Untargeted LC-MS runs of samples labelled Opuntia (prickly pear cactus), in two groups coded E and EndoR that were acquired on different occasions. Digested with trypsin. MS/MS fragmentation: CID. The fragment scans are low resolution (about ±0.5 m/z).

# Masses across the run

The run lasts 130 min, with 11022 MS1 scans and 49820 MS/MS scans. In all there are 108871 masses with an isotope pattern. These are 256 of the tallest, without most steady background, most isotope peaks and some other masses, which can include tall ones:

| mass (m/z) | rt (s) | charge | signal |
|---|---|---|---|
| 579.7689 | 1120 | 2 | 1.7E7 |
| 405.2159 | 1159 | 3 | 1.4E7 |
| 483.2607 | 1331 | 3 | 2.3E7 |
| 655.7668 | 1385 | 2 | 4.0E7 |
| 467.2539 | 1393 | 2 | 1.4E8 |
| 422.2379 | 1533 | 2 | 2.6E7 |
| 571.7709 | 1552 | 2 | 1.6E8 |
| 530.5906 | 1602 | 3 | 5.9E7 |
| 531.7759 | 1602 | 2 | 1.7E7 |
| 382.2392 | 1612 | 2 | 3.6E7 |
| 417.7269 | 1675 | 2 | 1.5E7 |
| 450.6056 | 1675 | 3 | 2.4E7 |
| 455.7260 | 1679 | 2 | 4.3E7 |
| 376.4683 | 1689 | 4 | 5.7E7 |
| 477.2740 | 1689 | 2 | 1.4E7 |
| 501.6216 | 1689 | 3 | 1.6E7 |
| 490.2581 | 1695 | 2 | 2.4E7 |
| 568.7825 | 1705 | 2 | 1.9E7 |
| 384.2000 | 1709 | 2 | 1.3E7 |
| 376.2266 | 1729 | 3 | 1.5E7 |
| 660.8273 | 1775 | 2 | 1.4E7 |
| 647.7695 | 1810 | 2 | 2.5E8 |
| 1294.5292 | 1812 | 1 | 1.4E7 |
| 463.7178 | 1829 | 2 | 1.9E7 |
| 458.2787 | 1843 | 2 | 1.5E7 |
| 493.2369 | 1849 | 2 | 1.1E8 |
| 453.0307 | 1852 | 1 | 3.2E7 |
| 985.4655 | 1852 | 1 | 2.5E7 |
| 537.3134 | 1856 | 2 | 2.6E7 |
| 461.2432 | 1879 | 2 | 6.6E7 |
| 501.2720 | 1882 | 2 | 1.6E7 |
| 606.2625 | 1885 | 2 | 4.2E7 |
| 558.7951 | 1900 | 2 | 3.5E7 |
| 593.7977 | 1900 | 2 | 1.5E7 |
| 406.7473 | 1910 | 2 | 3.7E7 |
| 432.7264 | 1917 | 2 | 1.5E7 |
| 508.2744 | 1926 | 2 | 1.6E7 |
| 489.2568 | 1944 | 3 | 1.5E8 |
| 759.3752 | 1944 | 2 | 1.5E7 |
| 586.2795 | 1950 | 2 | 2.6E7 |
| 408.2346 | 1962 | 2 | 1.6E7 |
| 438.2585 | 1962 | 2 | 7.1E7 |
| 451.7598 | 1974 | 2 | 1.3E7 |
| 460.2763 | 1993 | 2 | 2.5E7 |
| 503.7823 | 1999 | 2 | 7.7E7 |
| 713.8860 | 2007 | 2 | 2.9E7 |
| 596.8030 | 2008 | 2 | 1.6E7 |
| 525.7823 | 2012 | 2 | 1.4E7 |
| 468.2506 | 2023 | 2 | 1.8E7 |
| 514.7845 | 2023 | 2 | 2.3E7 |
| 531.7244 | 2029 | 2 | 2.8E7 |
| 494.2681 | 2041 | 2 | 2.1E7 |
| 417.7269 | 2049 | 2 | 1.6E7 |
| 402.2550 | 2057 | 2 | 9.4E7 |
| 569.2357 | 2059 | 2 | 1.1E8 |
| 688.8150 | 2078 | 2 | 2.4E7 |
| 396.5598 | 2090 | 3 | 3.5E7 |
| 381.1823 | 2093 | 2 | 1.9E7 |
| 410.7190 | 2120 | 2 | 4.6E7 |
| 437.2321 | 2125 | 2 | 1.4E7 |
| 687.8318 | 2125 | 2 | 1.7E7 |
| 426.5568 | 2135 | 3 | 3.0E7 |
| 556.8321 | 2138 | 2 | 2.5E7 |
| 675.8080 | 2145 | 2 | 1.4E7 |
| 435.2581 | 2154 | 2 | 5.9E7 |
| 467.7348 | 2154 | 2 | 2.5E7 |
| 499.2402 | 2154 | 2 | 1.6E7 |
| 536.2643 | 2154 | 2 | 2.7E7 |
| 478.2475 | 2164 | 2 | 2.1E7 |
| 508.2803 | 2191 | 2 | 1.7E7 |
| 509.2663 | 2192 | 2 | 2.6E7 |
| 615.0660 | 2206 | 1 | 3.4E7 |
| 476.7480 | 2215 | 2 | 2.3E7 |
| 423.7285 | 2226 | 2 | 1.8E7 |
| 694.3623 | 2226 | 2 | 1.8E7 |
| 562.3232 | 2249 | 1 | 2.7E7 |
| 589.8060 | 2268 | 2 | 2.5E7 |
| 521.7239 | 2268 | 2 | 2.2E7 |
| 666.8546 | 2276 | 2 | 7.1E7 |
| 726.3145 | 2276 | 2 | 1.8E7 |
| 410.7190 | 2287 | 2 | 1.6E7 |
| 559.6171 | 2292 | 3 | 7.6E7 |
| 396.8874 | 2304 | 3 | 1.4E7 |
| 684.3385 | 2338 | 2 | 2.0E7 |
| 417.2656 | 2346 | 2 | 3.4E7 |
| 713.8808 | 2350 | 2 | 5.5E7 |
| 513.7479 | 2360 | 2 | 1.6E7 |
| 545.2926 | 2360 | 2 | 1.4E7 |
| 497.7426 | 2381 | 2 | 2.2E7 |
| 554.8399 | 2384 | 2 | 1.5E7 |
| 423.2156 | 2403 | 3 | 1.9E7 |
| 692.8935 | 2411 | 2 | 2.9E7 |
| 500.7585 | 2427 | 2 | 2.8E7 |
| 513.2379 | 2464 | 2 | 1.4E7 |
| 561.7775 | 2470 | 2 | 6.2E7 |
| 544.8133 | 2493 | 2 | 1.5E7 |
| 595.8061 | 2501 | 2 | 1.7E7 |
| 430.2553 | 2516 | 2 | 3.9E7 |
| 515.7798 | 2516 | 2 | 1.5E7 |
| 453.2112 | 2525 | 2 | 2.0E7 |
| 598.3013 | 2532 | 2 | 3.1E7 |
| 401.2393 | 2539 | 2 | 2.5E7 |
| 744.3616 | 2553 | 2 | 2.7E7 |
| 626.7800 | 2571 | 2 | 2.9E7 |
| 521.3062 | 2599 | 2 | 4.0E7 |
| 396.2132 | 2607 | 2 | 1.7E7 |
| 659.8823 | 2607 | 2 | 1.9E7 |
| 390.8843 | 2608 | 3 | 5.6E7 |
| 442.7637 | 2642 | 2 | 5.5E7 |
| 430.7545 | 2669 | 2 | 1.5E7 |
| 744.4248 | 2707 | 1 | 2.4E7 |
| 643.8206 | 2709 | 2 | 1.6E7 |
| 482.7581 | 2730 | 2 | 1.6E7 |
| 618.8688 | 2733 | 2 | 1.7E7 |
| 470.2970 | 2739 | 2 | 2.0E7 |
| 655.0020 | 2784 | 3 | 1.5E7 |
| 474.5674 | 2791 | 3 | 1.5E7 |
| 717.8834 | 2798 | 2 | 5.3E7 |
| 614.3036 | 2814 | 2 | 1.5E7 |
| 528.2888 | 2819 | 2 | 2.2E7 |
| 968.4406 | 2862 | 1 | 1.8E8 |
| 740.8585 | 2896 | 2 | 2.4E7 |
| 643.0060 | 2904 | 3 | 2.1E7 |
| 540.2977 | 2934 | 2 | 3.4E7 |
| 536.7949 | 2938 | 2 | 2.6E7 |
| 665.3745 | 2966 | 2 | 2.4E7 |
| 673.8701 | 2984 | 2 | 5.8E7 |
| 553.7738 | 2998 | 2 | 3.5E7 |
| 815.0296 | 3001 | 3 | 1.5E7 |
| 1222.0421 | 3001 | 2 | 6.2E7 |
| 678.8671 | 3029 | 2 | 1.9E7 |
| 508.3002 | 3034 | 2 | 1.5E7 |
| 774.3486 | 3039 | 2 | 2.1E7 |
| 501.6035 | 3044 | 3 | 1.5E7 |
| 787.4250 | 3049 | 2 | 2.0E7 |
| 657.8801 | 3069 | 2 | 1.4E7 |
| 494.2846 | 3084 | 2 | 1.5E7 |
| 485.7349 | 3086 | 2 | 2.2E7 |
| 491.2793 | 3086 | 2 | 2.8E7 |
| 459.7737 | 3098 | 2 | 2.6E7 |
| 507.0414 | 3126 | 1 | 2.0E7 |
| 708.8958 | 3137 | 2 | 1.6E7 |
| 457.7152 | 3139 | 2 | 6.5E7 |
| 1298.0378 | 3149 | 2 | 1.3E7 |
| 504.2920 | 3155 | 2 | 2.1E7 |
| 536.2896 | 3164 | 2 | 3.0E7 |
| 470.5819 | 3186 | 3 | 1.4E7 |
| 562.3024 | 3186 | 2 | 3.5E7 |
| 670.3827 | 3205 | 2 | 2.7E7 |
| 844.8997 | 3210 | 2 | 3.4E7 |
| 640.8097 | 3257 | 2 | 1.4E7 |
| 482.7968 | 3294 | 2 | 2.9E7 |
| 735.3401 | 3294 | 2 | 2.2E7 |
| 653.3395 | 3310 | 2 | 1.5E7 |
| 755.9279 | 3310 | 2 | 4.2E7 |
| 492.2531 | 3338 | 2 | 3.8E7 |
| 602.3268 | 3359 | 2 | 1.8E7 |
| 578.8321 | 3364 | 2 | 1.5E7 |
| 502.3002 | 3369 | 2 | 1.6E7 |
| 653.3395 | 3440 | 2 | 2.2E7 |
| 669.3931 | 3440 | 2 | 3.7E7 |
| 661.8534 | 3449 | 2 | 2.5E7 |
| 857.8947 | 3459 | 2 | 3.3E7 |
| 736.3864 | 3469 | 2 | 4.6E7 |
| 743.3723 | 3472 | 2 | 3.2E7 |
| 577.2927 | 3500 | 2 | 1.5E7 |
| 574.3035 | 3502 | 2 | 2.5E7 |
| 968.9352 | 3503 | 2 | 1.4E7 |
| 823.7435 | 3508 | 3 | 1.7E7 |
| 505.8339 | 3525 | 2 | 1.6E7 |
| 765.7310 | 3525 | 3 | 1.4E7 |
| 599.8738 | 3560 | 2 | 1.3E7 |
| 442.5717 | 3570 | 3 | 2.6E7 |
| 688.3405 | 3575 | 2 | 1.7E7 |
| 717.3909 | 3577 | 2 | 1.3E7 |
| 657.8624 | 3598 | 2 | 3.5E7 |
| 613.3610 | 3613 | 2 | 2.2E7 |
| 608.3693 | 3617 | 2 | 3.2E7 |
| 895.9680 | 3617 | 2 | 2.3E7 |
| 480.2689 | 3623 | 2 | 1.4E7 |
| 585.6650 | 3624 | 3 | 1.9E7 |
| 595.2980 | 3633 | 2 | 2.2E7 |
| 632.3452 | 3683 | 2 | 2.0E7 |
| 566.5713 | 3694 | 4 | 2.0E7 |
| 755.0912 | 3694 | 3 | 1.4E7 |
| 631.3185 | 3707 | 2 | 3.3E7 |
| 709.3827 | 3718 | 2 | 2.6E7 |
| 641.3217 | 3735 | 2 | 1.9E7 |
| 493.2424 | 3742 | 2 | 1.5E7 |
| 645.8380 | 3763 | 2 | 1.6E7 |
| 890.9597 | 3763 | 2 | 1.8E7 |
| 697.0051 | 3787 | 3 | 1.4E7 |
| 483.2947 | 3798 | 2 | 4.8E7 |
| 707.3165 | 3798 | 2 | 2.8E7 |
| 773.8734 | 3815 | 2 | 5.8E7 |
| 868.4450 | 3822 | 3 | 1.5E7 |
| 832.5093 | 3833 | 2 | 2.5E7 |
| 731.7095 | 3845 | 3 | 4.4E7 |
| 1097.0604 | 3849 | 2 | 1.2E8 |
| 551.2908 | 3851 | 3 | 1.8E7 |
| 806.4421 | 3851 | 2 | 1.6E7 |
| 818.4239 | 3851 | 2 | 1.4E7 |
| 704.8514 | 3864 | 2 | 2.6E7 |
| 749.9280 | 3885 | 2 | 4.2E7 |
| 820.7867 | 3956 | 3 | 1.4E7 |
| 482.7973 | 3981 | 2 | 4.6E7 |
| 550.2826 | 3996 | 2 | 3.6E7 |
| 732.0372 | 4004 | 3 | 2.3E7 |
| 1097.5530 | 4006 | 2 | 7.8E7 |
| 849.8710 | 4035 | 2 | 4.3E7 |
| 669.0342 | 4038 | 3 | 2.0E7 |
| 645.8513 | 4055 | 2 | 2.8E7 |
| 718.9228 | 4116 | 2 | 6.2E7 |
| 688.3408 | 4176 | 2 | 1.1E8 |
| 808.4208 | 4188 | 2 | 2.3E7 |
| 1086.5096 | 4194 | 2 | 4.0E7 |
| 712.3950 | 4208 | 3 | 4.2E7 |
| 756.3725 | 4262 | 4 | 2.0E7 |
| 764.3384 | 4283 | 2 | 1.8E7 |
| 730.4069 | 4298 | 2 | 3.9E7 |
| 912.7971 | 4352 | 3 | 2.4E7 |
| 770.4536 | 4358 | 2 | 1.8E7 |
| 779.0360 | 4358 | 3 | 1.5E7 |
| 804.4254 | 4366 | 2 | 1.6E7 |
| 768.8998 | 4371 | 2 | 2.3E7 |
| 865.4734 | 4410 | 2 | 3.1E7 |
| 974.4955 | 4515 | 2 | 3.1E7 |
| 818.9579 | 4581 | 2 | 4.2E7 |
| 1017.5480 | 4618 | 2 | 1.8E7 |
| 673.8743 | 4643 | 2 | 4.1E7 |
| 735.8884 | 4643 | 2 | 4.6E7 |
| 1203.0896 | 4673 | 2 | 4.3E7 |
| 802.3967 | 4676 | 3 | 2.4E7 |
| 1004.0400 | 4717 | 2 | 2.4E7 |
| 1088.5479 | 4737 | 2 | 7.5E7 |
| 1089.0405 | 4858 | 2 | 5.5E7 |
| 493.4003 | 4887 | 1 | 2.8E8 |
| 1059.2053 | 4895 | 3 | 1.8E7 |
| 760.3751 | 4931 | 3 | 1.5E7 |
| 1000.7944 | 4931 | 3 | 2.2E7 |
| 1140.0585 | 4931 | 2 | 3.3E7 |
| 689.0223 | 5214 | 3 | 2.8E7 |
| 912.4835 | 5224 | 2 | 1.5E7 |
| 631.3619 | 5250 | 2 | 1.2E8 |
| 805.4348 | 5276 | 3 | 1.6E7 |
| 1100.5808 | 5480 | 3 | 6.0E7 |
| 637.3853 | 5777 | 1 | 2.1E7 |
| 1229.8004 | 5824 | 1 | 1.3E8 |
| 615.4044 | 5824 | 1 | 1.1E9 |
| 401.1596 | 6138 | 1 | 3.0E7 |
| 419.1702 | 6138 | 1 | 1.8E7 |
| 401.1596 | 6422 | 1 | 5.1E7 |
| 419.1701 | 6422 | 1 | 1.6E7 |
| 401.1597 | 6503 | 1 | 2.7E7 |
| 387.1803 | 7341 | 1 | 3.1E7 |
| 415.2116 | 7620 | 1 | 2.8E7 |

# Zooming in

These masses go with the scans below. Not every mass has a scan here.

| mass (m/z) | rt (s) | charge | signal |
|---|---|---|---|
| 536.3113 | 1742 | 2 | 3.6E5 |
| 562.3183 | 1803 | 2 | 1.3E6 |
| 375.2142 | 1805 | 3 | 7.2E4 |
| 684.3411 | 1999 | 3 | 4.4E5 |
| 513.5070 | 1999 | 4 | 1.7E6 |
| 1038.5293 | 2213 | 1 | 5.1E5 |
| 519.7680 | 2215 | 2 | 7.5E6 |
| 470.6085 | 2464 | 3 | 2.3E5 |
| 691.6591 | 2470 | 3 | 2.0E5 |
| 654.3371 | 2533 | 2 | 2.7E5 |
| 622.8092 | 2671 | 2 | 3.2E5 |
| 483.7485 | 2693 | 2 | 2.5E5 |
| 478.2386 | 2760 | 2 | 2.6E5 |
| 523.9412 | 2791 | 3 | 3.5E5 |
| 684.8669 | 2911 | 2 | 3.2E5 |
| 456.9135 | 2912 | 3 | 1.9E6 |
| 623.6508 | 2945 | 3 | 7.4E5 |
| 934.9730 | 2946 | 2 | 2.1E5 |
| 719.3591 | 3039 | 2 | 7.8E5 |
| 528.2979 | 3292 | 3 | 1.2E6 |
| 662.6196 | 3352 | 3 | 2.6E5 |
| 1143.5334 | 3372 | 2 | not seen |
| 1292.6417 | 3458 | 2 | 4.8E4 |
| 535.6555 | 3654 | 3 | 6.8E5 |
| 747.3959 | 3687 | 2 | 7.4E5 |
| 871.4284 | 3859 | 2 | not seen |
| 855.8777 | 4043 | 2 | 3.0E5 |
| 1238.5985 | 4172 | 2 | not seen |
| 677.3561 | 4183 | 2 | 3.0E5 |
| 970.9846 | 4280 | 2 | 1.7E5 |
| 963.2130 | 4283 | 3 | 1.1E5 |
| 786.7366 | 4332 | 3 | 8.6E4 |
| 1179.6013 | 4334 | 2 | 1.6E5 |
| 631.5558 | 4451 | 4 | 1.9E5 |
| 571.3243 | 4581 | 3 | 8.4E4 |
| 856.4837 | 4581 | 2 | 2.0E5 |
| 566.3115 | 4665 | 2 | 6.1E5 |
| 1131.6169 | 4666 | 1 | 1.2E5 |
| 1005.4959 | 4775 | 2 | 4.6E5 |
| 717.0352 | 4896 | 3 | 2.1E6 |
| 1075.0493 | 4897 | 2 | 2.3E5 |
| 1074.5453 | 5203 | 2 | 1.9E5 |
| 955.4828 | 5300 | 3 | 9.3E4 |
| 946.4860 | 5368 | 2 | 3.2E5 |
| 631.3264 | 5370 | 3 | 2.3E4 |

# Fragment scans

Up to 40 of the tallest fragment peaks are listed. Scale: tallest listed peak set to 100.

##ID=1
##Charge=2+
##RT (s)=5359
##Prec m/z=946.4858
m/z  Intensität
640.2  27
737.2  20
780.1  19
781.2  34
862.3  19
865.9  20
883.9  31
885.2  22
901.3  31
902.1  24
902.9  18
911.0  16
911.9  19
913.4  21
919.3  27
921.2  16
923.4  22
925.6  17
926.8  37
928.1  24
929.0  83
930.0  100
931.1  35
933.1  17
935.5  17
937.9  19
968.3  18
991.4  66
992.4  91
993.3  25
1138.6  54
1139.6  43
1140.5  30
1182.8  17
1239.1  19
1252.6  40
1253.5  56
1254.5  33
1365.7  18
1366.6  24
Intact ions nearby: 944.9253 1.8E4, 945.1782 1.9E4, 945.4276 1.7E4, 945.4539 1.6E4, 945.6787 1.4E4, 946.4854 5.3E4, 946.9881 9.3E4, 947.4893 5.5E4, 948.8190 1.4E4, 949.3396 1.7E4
Putative peptide: YSEFINFPIYLWATK
Estimated probability: 90%
Could also be: none in contention
Interpreted peaks:
mz,ion
991.4,y8
1138.6,y9
1139.6,y9 M+1
1252.6,y10
781.2,y6
901.3,b7
640.2,b5
737.2,b6-NH3
1365.7,y11

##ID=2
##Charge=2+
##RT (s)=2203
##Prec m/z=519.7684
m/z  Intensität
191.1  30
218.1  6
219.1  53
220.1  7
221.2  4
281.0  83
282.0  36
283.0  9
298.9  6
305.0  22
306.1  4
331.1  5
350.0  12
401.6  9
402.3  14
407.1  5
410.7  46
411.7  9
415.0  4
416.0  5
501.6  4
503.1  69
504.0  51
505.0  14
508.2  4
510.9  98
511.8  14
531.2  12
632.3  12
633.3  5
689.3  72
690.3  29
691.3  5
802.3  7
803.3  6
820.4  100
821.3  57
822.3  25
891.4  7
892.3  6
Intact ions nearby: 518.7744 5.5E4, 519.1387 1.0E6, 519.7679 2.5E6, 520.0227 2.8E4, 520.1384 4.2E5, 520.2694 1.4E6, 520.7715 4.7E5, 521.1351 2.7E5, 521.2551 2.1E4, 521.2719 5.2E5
Putative peptide: FAMGTEAIAK
Estimated probability: 99%
Could also be: none in contention
Interpreted peaks:
mz,ion
820.4,y8
510.9,parent-H2O++
689.3,y7
219.1,b2
410.7,y8++
191.1,a2
402.3,y4
531.2,y5
350.0,b3
632.3,y6
802.3,y8-H2O
891.4,y9
892.3,b9
218.1,y2
407.1,b4
633.3,y6 M+1
331.1,y3
508.2,b5

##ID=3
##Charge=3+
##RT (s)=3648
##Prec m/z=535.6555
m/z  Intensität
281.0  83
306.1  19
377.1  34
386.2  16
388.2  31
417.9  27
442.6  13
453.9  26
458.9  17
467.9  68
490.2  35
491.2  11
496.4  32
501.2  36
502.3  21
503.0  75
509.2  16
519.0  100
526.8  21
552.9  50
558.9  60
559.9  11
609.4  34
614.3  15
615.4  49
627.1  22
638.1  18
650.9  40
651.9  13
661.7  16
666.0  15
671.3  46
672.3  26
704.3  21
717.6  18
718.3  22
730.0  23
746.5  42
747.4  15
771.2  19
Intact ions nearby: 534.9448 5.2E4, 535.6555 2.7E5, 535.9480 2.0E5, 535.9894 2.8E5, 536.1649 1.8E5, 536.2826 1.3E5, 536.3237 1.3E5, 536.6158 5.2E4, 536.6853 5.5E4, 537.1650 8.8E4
Putative peptide: LGIRPFSYGLIIQK
Estimated probability: 99%
Could also be: none in contention
Interpreted peaks:
mz,ion
467.9,b8++
552.9,b10++
671.3,y6
746.5,y13++
501.2,y4
609.4,b11++
496.4,b9++
388.2,y3
417.9,y7++
672.3,y6 M+1
730.0,b13++
718.3,y12++
771.2,b7
458.9,b8-H2O++
386.2,b7++
661.7,y11++
666.0,b12++
614.3,y5

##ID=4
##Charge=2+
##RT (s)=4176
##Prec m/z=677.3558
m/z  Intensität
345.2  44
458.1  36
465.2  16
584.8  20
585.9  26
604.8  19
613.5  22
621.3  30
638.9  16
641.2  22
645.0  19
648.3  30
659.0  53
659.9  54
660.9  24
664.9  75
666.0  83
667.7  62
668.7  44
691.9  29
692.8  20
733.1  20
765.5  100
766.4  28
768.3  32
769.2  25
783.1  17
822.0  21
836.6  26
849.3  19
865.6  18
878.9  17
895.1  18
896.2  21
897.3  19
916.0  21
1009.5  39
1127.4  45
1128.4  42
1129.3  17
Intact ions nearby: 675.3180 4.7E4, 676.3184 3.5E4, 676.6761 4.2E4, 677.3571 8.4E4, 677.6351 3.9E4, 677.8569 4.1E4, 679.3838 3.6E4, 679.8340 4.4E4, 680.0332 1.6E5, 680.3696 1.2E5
Putative peptide: LLDDEFYIGLR
Estimated probability: 99%
Could also be: none in contention
Interpreted peaks:
mz,ion
1127.4,y9
345.2,y3
1009.5,b8
458.1,y4
768.3,y6
621.3,y5
585.9,b5
896.2,b7
733.1,b6

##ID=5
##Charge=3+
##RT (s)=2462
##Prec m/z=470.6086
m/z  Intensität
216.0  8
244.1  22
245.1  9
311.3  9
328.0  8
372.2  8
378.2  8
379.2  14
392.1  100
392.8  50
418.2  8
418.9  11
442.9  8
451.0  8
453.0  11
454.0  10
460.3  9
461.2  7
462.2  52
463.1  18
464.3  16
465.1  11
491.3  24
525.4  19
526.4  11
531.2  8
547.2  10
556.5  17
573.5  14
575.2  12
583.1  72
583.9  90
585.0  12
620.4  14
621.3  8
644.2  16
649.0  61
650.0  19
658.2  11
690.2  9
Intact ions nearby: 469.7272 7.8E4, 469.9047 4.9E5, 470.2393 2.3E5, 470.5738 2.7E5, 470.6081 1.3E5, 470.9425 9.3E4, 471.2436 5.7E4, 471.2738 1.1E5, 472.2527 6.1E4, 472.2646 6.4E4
Putative peptide: IGKPPQVDISSLR
Estimated probability: 99%
Could also be: none in contention
Interpreted peaks:
mz,ion
649.0,y12++
462.2,y4
463.1,y4 M+1
556.5,y10++
620.4,y11++
379.2,b4-NH3
575.2,y5
690.2,y6
311.3,b6++
418.2,b8++
378.2,b4-H2O

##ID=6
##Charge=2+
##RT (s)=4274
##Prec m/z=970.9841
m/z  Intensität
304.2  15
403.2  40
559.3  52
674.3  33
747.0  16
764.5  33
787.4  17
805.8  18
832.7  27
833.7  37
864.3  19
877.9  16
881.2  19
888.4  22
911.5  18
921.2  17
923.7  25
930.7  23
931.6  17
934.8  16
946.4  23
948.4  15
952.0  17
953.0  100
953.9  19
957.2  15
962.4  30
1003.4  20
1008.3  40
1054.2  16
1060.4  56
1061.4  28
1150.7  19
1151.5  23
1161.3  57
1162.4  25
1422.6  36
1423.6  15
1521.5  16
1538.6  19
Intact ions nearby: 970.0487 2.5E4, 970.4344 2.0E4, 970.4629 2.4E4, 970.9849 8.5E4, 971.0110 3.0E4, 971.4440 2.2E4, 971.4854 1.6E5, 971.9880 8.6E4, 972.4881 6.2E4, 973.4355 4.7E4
Putative peptide: YILENFTGDTLDGVVER
Estimated probability: 99%
Could also be: none in contention
Interpreted peaks:
mz,ion
1161.3,y11
1060.4,y10
559.3,y5
403.2,y3
1422.6,y13
674.3,y6
1061.4,y10 M+1
832.7,y15++
1162.4,y11 M+1
888.4,y8
1003.4,y9
864.3,b7-NH3
1538.6,b14
881.2,b7
787.4,y7
1521.5,b14-NH3
1423.6,y13 M+1
304.2,y2

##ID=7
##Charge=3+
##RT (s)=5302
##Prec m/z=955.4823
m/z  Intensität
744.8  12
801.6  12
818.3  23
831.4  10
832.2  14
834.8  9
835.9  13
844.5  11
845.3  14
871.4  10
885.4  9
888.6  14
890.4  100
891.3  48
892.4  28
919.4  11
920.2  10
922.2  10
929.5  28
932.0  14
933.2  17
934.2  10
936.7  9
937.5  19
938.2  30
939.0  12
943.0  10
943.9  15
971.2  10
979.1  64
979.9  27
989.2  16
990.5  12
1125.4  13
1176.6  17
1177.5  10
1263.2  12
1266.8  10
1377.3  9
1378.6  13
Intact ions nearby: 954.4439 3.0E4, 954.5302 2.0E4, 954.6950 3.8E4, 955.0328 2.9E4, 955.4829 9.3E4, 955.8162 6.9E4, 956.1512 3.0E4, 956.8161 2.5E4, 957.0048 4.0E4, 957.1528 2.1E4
Putative peptide: YC(+57.02)PNALVNMISNPVNSTVPIASEVFK
Estimated probability: 90%
Could also be: none in contention
Interpreted peaks:
mz,ion
890.4,y8
979.1,b18-H2O++
891.3,y8 M+1
938.2,b17++
818.3,b7
801.6,y15++
1263.2,b11
844.5,b15++ or y16++
1377.3,b12

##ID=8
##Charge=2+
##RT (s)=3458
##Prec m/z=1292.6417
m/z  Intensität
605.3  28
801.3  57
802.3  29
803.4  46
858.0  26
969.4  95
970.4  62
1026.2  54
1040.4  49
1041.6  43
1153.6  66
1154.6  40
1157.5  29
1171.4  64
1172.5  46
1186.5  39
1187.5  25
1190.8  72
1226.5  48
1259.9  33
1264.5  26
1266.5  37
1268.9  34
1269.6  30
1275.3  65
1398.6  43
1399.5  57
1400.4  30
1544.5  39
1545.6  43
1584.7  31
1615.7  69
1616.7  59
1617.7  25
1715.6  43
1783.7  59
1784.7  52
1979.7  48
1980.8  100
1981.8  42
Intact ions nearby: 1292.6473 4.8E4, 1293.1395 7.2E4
Putative peptide: TAVVYAPVDDKQEQAPAPVASLEAD
Estimated probability: 90%
Could also be: none in contention
Interpreted peaks:
mz,ion
969.4,y10
1615.7,b15
970.4,y10 M+1
1783.7,y17
1616.7,b15 M+1
1399.5,b13-NH3
801.3,y8 or b8
1026.2,y20++ or b20++
1784.7,y17 M+1
1040.4,y11
1979.7,y19
1398.6,b13-H2O
1400.4,b13-NH3 M+1
1157.5,y22++
605.3,b6 or y6

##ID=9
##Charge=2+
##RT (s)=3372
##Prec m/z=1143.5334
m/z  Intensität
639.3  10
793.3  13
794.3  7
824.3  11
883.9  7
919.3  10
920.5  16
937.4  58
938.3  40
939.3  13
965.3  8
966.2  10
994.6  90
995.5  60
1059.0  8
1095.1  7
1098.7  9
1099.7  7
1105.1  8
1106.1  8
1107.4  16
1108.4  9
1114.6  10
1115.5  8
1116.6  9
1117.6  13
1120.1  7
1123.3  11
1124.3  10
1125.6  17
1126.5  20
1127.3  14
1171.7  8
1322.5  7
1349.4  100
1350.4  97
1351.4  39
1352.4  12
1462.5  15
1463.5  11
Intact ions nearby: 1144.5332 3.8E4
Putative peptide: GLQPGEELLPESAGDGEAEMTR
Estimated probability: 90%
Could also be: none in contention
Interpreted peaks:
mz,ion
1349.4,y13
1350.4,y13 M+1
994.6,y19++
937.4,b9
938.3,b9 M+1
920.5,b9-NH3
1462.5,y14
793.3,y7
1123.3,y11
1463.5,y14 M+1
824.3,b8
919.3,b9-H2O
1124.3,y11 M+1
965.3,y9
1106.1,y21-H2O++
794.3,y7 M+1

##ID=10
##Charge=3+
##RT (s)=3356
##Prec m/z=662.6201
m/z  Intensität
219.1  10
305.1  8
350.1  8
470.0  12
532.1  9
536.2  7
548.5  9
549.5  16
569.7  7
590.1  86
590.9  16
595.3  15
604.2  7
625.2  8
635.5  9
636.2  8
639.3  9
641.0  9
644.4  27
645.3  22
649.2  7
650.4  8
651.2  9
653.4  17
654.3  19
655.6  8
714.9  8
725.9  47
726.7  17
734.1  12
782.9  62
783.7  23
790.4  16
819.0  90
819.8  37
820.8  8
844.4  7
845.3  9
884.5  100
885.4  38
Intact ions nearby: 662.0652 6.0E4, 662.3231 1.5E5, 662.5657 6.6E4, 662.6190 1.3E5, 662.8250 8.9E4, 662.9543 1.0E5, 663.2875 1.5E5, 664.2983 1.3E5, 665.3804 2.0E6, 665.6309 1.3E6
Putative peptide: AFMWDSGSTVGEFDGHSR
Estimated probability: 90%
Could also be: none in contention
Interpreted peaks:
mz,ion
884.5,y16++
819.0,y15++
590.1,y16+++
725.9,y14++
219.1,b2
639.3,y17+++
651.2,b5
625.2,y12++
350.1,b3
536.2,b4

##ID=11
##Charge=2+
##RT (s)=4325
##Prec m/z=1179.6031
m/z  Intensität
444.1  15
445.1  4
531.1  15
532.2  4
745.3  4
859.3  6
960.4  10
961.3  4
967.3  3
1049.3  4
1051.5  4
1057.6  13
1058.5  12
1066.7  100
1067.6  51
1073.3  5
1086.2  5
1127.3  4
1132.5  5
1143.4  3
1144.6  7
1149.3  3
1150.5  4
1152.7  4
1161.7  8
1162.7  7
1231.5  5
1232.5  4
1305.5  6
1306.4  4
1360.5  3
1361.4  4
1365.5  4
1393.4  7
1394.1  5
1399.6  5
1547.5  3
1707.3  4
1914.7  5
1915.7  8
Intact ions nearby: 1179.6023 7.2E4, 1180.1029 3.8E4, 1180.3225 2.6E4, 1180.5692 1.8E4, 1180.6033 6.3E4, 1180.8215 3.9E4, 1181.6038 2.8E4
Putative peptide: IIPTTGTGAWESALTNTLSPGDR
Estimated probability: 98%
Could also be: none in contention
Interpreted peaks:
mz,ion
1066.7,y21++
444.1,y4
531.1,y5
1057.6,y21-H2O++
960.4,y9
1915.7,y19-H2O
1144.6,y11
859.3,y8
1231.5,y12
1073.3,y10
961.3,y9 M+1
1232.5,y12 M+1
745.3,y7
532.2,y5 M+1
445.1,y4 M+1
967.3,y19++
1360.5,y13

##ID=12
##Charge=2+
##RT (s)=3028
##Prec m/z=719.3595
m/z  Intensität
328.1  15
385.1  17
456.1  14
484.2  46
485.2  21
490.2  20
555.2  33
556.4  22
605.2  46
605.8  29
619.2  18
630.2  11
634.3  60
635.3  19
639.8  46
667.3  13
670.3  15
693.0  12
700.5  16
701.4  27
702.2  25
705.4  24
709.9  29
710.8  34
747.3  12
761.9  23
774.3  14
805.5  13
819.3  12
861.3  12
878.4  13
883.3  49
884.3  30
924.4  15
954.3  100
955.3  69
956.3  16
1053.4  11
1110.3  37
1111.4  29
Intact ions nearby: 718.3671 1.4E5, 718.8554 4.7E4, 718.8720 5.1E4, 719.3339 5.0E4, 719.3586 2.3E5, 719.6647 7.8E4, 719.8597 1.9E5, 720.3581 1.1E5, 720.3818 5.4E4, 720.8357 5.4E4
Putative peptide: DLVGVAYTEDEVK
Estimated probability: 99%
Could also be: none in contention
Interpreted peaks:
mz,ion
954.3,y8
955.3,y8 M+1
883.3,y7
605.2,y11++
484.2,b5
1110.3,y10
555.2,b6
884.3,y7 M+1
1111.4,y10 M+1
490.2,y4
619.2,y5
385.1,b4
328.1,b3
456.1,a5
819.3,b8
1053.4,y9

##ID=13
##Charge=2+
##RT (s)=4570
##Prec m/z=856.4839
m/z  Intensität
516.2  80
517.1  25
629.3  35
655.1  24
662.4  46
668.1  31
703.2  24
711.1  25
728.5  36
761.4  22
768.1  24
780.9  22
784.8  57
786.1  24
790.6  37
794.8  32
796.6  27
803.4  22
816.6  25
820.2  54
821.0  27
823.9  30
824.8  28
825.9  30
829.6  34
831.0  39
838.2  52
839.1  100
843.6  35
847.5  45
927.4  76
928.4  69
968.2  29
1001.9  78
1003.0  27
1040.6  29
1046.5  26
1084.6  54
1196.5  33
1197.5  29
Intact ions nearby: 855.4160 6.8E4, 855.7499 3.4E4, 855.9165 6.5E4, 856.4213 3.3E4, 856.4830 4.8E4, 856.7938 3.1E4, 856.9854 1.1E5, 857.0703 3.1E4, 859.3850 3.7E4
Putative peptide: ENESVLLGAAVLGAVAAK
Estimated probability: 90%
Could also be: none in contention
Interpreted peaks:
mz,ion
516.2,y6
927.4,y11
847.5,parent-H2O++
728.5,y8
629.3,y7
1196.5,b12
1197.5,b12 M+1
1040.6,y12
517.1,y6 M+1
655.1,b6-NH3

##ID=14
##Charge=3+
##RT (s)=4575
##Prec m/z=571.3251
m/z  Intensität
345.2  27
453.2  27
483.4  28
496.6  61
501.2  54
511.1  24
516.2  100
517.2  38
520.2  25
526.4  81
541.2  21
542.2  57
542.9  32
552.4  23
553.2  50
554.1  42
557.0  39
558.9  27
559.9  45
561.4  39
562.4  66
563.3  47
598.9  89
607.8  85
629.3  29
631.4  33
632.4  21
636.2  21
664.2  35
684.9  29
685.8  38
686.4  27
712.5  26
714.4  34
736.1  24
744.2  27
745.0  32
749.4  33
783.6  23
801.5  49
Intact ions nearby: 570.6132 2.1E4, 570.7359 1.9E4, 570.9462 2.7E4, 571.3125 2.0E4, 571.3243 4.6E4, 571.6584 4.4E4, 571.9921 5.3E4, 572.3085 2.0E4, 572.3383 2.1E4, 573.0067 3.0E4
Putative peptide: ENESVLLGAAVLGAVAAK
Estimated probability: 60%
Could also be: none in contention
Interpreted peaks:
mz,ion
516.2,y6
598.9,b12++
542.2,b11++ or b5-NH3
517.2,y6 M+1
629.3,y7
345.2,a3
712.5,b15++
541.2,b5-H2O

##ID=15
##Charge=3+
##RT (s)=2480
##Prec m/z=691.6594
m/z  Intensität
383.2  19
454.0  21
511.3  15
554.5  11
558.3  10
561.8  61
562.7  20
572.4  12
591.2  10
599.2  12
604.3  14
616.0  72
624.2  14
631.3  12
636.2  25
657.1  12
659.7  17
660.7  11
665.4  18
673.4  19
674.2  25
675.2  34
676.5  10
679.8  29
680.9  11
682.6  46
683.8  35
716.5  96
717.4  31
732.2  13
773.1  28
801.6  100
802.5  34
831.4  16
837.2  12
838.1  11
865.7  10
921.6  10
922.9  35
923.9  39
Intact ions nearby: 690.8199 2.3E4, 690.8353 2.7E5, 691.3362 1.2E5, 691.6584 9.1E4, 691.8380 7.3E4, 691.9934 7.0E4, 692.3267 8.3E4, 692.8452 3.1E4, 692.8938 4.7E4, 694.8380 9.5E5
Putative peptide: EVN(+0.98)GAGINSSFAVHQDVDGR
Estimated probability: 90%
Could also be: none in contention
Interpreted peaks:
mz,ion
801.6,y15++
716.5,y13++
616.0,y11++
922.9,y18++
773.1,y14++
383.2,b4-H2O
659.7,y12++
511.3,b6-H2O
624.2,b13++ or b7-H2O
837.2,y16++
572.4,y10++
865.7,y17++
921.6,b18++

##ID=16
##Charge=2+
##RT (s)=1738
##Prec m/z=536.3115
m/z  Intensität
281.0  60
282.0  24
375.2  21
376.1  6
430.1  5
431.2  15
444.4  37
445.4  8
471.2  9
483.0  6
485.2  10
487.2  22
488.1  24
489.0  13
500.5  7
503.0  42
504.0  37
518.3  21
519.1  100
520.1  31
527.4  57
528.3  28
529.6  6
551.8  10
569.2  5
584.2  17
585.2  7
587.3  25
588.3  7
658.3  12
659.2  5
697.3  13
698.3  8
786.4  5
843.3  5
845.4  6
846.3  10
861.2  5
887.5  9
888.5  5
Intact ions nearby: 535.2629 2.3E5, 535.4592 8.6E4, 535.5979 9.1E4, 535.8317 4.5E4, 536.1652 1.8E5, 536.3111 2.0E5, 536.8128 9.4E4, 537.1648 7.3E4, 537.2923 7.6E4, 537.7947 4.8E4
Putative peptide: AITQAVLNNK
Estimated probability: 99%
Could also be: none in contention
Interpreted peaks:
mz,ion
527.4,parent-H2O++
444.4,y8++
587.3,y5
488.1,y4
375.2,y3
584.2,b6
697.3,b7
658.3,y6
485.2,b5
887.5,y8
471.2,y4-NH3
588.3,y5 M+1
585.2,b6 M+1
376.1,y3 M+1
569.2,y5-H2O
659.2,y6 M+1
786.4,y7
888.5,y8 M+1

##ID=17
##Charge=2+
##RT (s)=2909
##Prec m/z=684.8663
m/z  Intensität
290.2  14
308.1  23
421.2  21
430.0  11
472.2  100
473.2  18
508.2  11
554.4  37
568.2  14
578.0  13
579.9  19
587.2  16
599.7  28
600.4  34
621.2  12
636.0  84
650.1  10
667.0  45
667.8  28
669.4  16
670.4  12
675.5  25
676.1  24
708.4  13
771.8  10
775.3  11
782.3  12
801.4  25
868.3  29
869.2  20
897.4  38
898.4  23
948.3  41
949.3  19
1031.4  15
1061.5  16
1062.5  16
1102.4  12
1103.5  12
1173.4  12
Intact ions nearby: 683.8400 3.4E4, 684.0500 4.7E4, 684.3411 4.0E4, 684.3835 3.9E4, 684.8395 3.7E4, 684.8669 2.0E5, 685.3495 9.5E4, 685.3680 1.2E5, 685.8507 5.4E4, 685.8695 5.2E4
Putative peptide: AVHLFTLDPAER
Estimated probability: 99%
Could also be: none in contention
Interpreted peaks:
mz,ion
472.2,y4
948.3,y8
897.4,b8
599.7,y10++
801.4,y7
676.1,parent-H2O++
308.1,b3
898.4,b8 M+1
421.2,b4
949.3,y8 M+1
473.2,y4 M+1
587.2,y5
669.4,b6
1061.5,y9
568.2,b5
290.2,b3-H2O
782.3,b7

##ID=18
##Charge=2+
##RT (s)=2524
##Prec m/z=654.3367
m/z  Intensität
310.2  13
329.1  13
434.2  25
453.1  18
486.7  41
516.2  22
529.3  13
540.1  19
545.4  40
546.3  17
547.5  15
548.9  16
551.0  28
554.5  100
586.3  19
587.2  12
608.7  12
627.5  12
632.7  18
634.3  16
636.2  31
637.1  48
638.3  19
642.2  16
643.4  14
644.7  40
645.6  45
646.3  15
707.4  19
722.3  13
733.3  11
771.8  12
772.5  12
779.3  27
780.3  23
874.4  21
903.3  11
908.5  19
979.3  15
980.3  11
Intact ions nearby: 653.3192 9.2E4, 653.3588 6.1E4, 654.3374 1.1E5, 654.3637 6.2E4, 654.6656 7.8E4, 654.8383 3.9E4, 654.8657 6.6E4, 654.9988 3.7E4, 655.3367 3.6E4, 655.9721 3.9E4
Putative peptide: TVQAEGPMALYK
Estimated probability: 99%
Could also be: none in contention
Interpreted peaks:
mz,ion
554.5,y10++
645.6,parent-H2O++
545.4,y10-H2O++
779.3,y7
908.5,y8
586.3,b6
979.3,y9
722.3,y6
529.3,b5
329.1,b3
310.2,y2
980.3,y9 M+1

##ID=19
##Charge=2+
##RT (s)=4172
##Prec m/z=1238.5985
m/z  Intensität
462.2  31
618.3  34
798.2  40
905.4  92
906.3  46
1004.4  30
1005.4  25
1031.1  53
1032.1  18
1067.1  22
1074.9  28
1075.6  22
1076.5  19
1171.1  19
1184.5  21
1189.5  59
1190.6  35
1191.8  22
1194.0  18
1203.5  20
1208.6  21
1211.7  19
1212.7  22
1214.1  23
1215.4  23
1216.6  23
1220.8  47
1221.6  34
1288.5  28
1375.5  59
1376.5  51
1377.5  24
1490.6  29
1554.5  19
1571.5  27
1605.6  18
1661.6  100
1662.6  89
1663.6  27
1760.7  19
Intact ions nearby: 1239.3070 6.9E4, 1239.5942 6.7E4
Putative peptide: GGDDGISNVGNSDVNAVTWGVFPAK
Estimated probability: 90%
Could also be: none in contention
Interpreted peaks:
mz,ion
1661.6,y16
905.4,y8
1662.6,y16 M+1
1189.5,y11
906.3,y8 M+1
798.2,b9-NH3
1190.6,y11 M+1
618.3,y6
462.2,y4
1004.4,y9
1490.6,y14
1288.5,y12
1571.5,b17
1075.6,y10
1554.5,b17-NH3
1760.7,y17

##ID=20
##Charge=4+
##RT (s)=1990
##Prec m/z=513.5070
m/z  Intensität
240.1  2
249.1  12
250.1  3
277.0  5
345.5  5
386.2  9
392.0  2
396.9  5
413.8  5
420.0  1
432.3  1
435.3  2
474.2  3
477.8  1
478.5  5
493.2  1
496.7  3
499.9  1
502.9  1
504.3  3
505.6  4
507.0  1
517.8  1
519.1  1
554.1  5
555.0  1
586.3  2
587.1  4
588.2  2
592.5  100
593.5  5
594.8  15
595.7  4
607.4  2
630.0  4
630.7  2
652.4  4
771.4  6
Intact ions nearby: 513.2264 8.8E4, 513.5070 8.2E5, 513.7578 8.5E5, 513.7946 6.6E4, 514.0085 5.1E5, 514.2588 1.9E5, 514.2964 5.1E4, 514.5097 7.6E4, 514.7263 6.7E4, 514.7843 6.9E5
Putative peptide: YIDDLKDPGPSDKPYTAR
Estimated probability: 95%
Could also be: none in contention
Interpreted peaks:
mz,ion
592.5,y16+++ or b11-H2O++
594.8,y11++
249.1,a2
771.4,b14++
277.0,b2
652.4,y12++

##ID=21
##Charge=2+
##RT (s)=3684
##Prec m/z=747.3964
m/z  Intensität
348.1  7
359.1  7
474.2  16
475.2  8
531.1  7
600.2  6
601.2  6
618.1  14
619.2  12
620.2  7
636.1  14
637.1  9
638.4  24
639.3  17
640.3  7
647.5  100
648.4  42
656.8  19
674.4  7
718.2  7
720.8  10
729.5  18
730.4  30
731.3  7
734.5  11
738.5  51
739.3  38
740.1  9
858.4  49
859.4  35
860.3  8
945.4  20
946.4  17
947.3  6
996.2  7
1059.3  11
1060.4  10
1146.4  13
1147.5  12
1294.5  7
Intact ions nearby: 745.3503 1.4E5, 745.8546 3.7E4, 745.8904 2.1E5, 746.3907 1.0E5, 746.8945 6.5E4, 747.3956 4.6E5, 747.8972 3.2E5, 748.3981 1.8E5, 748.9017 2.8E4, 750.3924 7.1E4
Putative peptide: SIFSNSPSSLDVLK
Estimated probability: 99%
Could also be: none in contention
Interpreted peaks:
mz,ion
647.5,y12++
738.5,parent-H2O++
858.4,y8
859.4,y8 M+1
638.4,y12-H2O++
945.4,y9
474.2,y4
618.1,b6-H2O
636.1,b6
1146.4,y11
1059.3,y10
531.1,b5-H2O
348.1,b3
674.4,y6
359.1,y3

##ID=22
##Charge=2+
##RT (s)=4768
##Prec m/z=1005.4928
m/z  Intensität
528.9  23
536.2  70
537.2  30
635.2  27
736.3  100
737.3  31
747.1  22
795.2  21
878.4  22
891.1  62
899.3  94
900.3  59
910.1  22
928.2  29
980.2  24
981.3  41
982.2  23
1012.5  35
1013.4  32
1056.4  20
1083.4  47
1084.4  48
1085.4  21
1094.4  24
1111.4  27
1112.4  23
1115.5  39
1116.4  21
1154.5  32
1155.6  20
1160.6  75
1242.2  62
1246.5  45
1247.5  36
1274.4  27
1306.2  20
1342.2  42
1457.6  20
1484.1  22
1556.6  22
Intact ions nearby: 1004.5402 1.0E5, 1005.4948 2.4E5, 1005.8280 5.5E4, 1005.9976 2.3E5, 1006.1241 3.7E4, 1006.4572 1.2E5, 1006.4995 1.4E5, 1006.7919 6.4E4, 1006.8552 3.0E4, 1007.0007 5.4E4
Putative peptide: LYEDNEYALYTVTLFR
Estimated probability: 90%
Could also be: none in contention
Interpreted peaks:
mz,ion
736.3,y6
899.3,y7
536.2,y4
900.3,y7 M+1
1083.4,y9
1246.5,y10
981.3,b8-NH3
1247.5,y10 M+1
1012.5,y8
737.3,y6 M+1
537.2,y4 M+1
1111.4,b9
635.2,y5 or b5
1274.4,b10
980.2,b8-H2O
1112.4,b9 M+1
982.2,b8-NH3 M+1
747.1,b6-NH3
910.1,b7-NH3
1457.6,b12-NH3

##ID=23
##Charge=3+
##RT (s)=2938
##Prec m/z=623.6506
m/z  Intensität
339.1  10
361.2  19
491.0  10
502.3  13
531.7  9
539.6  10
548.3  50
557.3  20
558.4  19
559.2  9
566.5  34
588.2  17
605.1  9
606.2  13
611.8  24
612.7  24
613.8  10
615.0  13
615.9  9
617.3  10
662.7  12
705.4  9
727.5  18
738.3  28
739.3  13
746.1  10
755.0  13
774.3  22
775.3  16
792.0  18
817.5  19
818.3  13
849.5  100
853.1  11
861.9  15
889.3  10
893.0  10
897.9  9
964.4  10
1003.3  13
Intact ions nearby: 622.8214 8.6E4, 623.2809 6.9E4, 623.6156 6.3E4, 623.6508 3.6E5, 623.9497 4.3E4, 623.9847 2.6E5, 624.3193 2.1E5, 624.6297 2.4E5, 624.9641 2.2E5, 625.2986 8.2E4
Putative peptide: KFDFTVQNDGEQVTLK
Estimated probability: 99%
Could also be: none in contention
Interpreted peaks:
mz,ion
548.3,b9++
566.5,y10++
738.3,b6
774.3,y7
361.2,y3
588.2,y5
861.9,b15++ or y15-H2O++
502.3,y9++
1003.3,y9
739.3,b6 M+1
755.0,b13++
491.0,b8++
889.3,y8
705.4,b12++

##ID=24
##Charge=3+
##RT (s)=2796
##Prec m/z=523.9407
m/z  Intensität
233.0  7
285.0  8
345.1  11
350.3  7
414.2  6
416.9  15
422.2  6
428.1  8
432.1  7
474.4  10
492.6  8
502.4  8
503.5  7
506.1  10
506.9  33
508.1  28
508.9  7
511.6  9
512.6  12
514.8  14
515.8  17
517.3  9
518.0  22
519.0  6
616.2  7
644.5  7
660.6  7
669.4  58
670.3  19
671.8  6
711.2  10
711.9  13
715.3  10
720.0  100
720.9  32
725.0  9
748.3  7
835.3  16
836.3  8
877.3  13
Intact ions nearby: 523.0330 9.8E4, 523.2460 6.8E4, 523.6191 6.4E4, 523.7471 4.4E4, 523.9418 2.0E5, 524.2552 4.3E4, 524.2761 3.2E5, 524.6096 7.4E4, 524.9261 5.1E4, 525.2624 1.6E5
Putative peptide: MTFHPLQELQPTK
Estimated probability: 99%
Could also be: none in contention
Interpreted peaks:
mz,ion
720.0,y12++
669.4,y11++
518.0,parent-H2O+++
345.1,y3
715.3,y6
517.3,b4
492.6,b8++
428.1,b7++
233.0,b2
422.2,y7++

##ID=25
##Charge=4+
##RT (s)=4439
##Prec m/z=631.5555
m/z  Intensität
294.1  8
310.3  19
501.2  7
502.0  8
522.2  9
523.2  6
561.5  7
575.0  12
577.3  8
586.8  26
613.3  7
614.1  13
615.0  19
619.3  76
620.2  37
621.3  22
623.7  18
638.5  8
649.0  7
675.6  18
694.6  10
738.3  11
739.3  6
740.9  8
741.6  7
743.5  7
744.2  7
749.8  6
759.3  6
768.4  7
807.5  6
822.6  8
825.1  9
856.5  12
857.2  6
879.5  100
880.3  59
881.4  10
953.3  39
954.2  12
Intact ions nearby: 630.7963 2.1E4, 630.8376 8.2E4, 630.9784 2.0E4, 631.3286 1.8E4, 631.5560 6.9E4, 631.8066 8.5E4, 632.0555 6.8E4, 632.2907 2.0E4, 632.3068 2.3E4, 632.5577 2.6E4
Putative peptide: YIEDMINHHLDVYNFPLDFK
Estimated probability: 90%
Could also be: none in contention
Interpreted peaks:
mz,ion
879.5,b14++
619.3,y5
953.3,b15++
620.2,y5 M+1
586.8,b14+++ or y14+++
310.3,y5++
522.2,y4
577.3,b9++
822.6,b13++ or y13++
740.9,b12++
294.1,y2

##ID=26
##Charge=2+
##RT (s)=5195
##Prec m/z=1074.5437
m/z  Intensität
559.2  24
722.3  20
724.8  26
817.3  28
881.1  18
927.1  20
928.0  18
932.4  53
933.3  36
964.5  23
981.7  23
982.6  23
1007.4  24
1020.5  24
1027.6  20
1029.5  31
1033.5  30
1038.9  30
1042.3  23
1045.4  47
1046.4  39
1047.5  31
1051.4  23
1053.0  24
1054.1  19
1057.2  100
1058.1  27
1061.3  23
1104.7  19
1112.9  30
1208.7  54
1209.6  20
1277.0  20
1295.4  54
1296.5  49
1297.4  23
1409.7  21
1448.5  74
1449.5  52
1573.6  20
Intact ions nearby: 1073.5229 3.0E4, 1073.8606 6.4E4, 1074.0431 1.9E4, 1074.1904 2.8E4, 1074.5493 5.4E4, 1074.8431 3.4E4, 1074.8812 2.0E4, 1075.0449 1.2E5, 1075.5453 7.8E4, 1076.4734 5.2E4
Putative peptide: SVGGLYYLSYLDNNMLLGR
Estimated probability: 90%
Could also be: none in contention
Interpreted peaks:
mz,ion
1295.4,y11
1208.7,y10
932.4,y8
1296.5,y11 M+1
1045.4,y9
1046.4,y9 M+1
933.3,y8 M+1
817.3,y7
559.2,b6-H2O
981.7,y17++
722.3,b7-H2O
1209.6,y10 M+1

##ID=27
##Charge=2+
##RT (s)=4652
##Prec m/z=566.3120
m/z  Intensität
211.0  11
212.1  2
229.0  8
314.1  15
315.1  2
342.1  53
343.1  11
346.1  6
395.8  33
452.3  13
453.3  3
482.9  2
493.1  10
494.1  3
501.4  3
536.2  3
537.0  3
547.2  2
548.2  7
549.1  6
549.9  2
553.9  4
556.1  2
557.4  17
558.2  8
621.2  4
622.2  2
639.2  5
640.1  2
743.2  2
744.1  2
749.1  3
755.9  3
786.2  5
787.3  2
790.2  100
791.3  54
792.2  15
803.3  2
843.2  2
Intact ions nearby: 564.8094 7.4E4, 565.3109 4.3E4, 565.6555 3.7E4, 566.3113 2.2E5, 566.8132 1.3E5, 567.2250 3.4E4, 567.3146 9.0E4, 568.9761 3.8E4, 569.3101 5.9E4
Putative peptide: (+42.01)-SVIPSLFGNR
Estimated probability: 99%
Could also be: none in contention
Interpreted peaks:
mz,ion
790.2,y7
791.3,y7 M+1
342.1,b3
395.8,y7++
557.4,parent-H2O++
314.1,a3
452.3,y8++
211.0,b2-H2O
493.1,y4
229.0,b2
346.1,y3
639.2,b6
786.2,b7
621.2,b6-H2O
494.1,y4 M+1
787.3,b7 M+1
640.1,b6 M+1

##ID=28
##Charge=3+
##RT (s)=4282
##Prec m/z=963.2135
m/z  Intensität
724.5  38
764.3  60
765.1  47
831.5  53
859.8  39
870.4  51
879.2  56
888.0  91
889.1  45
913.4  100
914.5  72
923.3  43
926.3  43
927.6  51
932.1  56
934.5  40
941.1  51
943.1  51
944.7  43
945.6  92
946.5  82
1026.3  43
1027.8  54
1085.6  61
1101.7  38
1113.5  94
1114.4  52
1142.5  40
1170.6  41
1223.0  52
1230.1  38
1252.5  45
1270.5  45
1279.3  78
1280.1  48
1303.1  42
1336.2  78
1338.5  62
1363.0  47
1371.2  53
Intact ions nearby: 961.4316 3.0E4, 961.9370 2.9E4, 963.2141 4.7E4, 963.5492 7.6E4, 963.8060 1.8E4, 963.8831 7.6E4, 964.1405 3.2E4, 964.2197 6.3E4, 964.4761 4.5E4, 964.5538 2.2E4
Putative peptide: TLIESQLHVPVSQQTLSLNQNLLLAK
Estimated probability: 90%
Could also be: none in contention
Interpreted peaks:
mz,ion
913.4,y8
1113.5,y10
888.0,b16++
1279.3,b23++
1336.2,b24++
914.5,y8 M+1
831.5,b15++
1371.2,b25++
1223.0,b22++
1114.4,y10 M+1
934.5,y17++

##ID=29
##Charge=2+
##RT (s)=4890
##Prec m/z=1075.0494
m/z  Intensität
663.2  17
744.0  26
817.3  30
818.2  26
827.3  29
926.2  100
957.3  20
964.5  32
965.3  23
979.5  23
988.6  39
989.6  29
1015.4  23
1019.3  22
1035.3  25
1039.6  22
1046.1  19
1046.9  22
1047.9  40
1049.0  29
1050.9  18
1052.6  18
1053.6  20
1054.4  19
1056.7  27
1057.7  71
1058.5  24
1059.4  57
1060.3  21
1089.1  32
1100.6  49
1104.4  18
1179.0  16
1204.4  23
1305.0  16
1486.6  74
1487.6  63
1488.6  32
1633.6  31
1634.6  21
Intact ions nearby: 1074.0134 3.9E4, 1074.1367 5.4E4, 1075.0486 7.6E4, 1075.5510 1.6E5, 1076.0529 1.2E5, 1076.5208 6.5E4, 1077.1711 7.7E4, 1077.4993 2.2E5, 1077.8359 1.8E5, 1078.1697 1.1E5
Putative peptide: GDIMVFPQALLHFQFNSGK
Estimated probability: 90%
Could also be: none in contention
Interpreted peaks:
mz,ion
1486.6,y13
1487.6,y13 M+1
964.5,y8
1633.6,y14
817.3,y14++
827.3,y7
744.0,y13++
965.3,y8 M+1
1046.9,y18++
1634.6,y14 M+1
1054.4,b10-H2O
663.2,b6

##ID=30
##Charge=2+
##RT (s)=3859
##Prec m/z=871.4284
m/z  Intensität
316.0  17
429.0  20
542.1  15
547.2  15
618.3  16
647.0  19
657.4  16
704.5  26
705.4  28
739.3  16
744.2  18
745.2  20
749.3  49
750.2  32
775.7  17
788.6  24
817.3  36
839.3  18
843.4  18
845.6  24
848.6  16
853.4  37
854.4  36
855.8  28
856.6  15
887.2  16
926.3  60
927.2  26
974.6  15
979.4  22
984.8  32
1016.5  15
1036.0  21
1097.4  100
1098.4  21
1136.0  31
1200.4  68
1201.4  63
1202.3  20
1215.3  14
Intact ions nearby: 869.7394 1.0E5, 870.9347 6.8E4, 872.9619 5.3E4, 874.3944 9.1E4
Putative peptide: WEILPSEGPDAPQFR
Estimated probability: 65%
Could also be: none in contention
Interpreted peaks:
mz,ion
1200.4,y11
1201.4,y11 M+1
429.0,b3
316.0,b2
657.4,y12++
887.2,y8
618.3,y5
547.2,y4
542.1,b4
1016.5,y9

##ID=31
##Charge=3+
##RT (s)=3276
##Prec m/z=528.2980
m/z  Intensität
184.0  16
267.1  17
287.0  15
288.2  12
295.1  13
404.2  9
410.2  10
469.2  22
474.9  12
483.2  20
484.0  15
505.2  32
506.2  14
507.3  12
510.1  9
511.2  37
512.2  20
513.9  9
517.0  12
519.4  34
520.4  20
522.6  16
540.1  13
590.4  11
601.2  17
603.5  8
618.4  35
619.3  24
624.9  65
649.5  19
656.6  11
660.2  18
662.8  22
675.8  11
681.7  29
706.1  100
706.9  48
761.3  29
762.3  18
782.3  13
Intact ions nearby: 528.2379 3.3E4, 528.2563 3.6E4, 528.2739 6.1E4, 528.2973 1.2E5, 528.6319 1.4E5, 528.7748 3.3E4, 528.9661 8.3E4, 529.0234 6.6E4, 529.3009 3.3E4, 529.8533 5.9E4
Putative peptide: TAISHVENLITGVTK
Estimated probability: 85%
Could also be: none in contention
Interpreted peaks:
mz,ion
706.1,y13++
618.4,y6
505.2,y5
483.2,b9++
649.5,y12++
522.6,parent-H2O+++
506.2,y5 M+1
540.1,b10++
590.4,b11++
510.1,b5
404.2,y4

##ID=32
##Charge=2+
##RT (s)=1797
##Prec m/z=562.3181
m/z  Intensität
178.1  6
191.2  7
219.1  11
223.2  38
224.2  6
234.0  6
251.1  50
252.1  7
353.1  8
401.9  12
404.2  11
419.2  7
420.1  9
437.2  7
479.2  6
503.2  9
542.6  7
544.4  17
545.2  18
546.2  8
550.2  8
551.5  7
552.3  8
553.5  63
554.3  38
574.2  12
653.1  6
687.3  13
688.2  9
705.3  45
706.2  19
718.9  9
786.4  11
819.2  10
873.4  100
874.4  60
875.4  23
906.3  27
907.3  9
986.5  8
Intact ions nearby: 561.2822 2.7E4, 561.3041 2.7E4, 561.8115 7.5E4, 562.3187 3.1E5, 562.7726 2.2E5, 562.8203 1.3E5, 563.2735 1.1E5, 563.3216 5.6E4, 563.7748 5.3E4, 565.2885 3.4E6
Putative peptide: HISVIAVC(+57.02)PK
Estimated probability: 99%
Could also be: none in contention
Interpreted peaks:
mz,ion
873.4,y8
553.5,parent-H2O++
874.4,y8 M+1
251.1,b2
223.2,a2
687.3,y6
574.2,y5
404.2,y3
786.4,y7
503.2,y4
550.2,b5
986.5,y9
419.2,b4-H2O
437.2,b4
234.0,b2-NH3

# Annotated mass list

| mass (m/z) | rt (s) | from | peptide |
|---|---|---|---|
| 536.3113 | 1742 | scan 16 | AITQAVLNNK |
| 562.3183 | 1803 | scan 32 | HISVIAVC(+57.02)PK |
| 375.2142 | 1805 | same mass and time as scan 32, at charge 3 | HISVIAVC(+57.02)PK |
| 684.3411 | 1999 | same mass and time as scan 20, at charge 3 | YIDDLKDPGPSDKPYTAR |
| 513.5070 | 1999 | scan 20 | YIDDLKDPGPSDKPYTAR |
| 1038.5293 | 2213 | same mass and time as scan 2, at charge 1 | FAMGTEAIAK |
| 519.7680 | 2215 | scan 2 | FAMGTEAIAK |
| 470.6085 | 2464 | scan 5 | IGKPPQVDISSLR |
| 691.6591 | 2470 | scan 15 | EVN(+0.98)GAGINSSFAVHQDVDGR |
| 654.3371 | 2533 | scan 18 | TVQAEGPMALYK |
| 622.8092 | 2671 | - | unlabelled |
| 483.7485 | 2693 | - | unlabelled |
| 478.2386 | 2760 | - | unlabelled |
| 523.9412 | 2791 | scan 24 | MTFHPLQELQPTK |
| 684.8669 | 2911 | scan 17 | AVHLFTLDPAER |
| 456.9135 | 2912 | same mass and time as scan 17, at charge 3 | AVHLFTLDPAER |
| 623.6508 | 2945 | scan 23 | KFDFTVQNDGEQVTLK |
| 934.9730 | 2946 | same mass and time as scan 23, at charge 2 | KFDFTVQNDGEQVTLK |
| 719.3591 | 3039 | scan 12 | DLVGVAYTEDEVK |
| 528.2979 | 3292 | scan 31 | TAISHVENLITGVTK |
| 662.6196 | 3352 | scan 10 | AFMWDSGSTVGEFDGHSR |
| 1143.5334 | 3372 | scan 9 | GLQPGEELLPESAGDGEAEMTR |
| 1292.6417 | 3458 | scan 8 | TAVVYAPVDDKQEQAPAPVASLEAD |
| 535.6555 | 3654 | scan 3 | LGIRPFSYGLIIQK |
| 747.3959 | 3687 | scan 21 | SIFSNSPSSLDVLK |
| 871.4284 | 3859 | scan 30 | WEILPSEGPDAPQFR (uncertain) |
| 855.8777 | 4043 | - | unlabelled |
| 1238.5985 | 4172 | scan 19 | GGDDGISNVGNSDVNAVTWGVFPAK |
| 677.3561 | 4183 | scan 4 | LLDDEFYIGLR |
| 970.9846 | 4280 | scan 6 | YILENFTGDTLDGVVER |
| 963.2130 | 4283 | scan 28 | TLIESQLHVPVSQQTLSLNQNLLLAK |
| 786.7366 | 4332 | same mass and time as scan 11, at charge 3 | IIPTTGTGAWESALTNTLSPGDR |
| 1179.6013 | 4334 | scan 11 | IIPTTGTGAWESALTNTLSPGDR |
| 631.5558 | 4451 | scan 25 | YIEDMINHHLDVYNFPLDFK |
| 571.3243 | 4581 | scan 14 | ENESVLLGAAVLGAVAAK (uncertain) |
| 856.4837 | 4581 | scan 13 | ENESVLLGAAVLGAVAAK |
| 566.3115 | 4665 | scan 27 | (+42.01)-SVIPSLFGNR |
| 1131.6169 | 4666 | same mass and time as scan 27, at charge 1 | (+42.01)-SVIPSLFGNR |
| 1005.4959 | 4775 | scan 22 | LYEDNEYALYTVTLFR |
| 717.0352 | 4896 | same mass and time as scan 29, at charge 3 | GDIMVFPQALLHFQFNSGK |
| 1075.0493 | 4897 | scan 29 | GDIMVFPQALLHFQFNSGK |
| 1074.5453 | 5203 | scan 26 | SVGGLYYLSYLDNNMLLGR |
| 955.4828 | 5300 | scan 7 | YC(+57.02)PNALVNMISNPVNSTVPIASEVFK |
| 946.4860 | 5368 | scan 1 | YSEFINFPIYLWATK |
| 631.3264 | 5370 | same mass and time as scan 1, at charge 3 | YSEFINFPIYLWATK |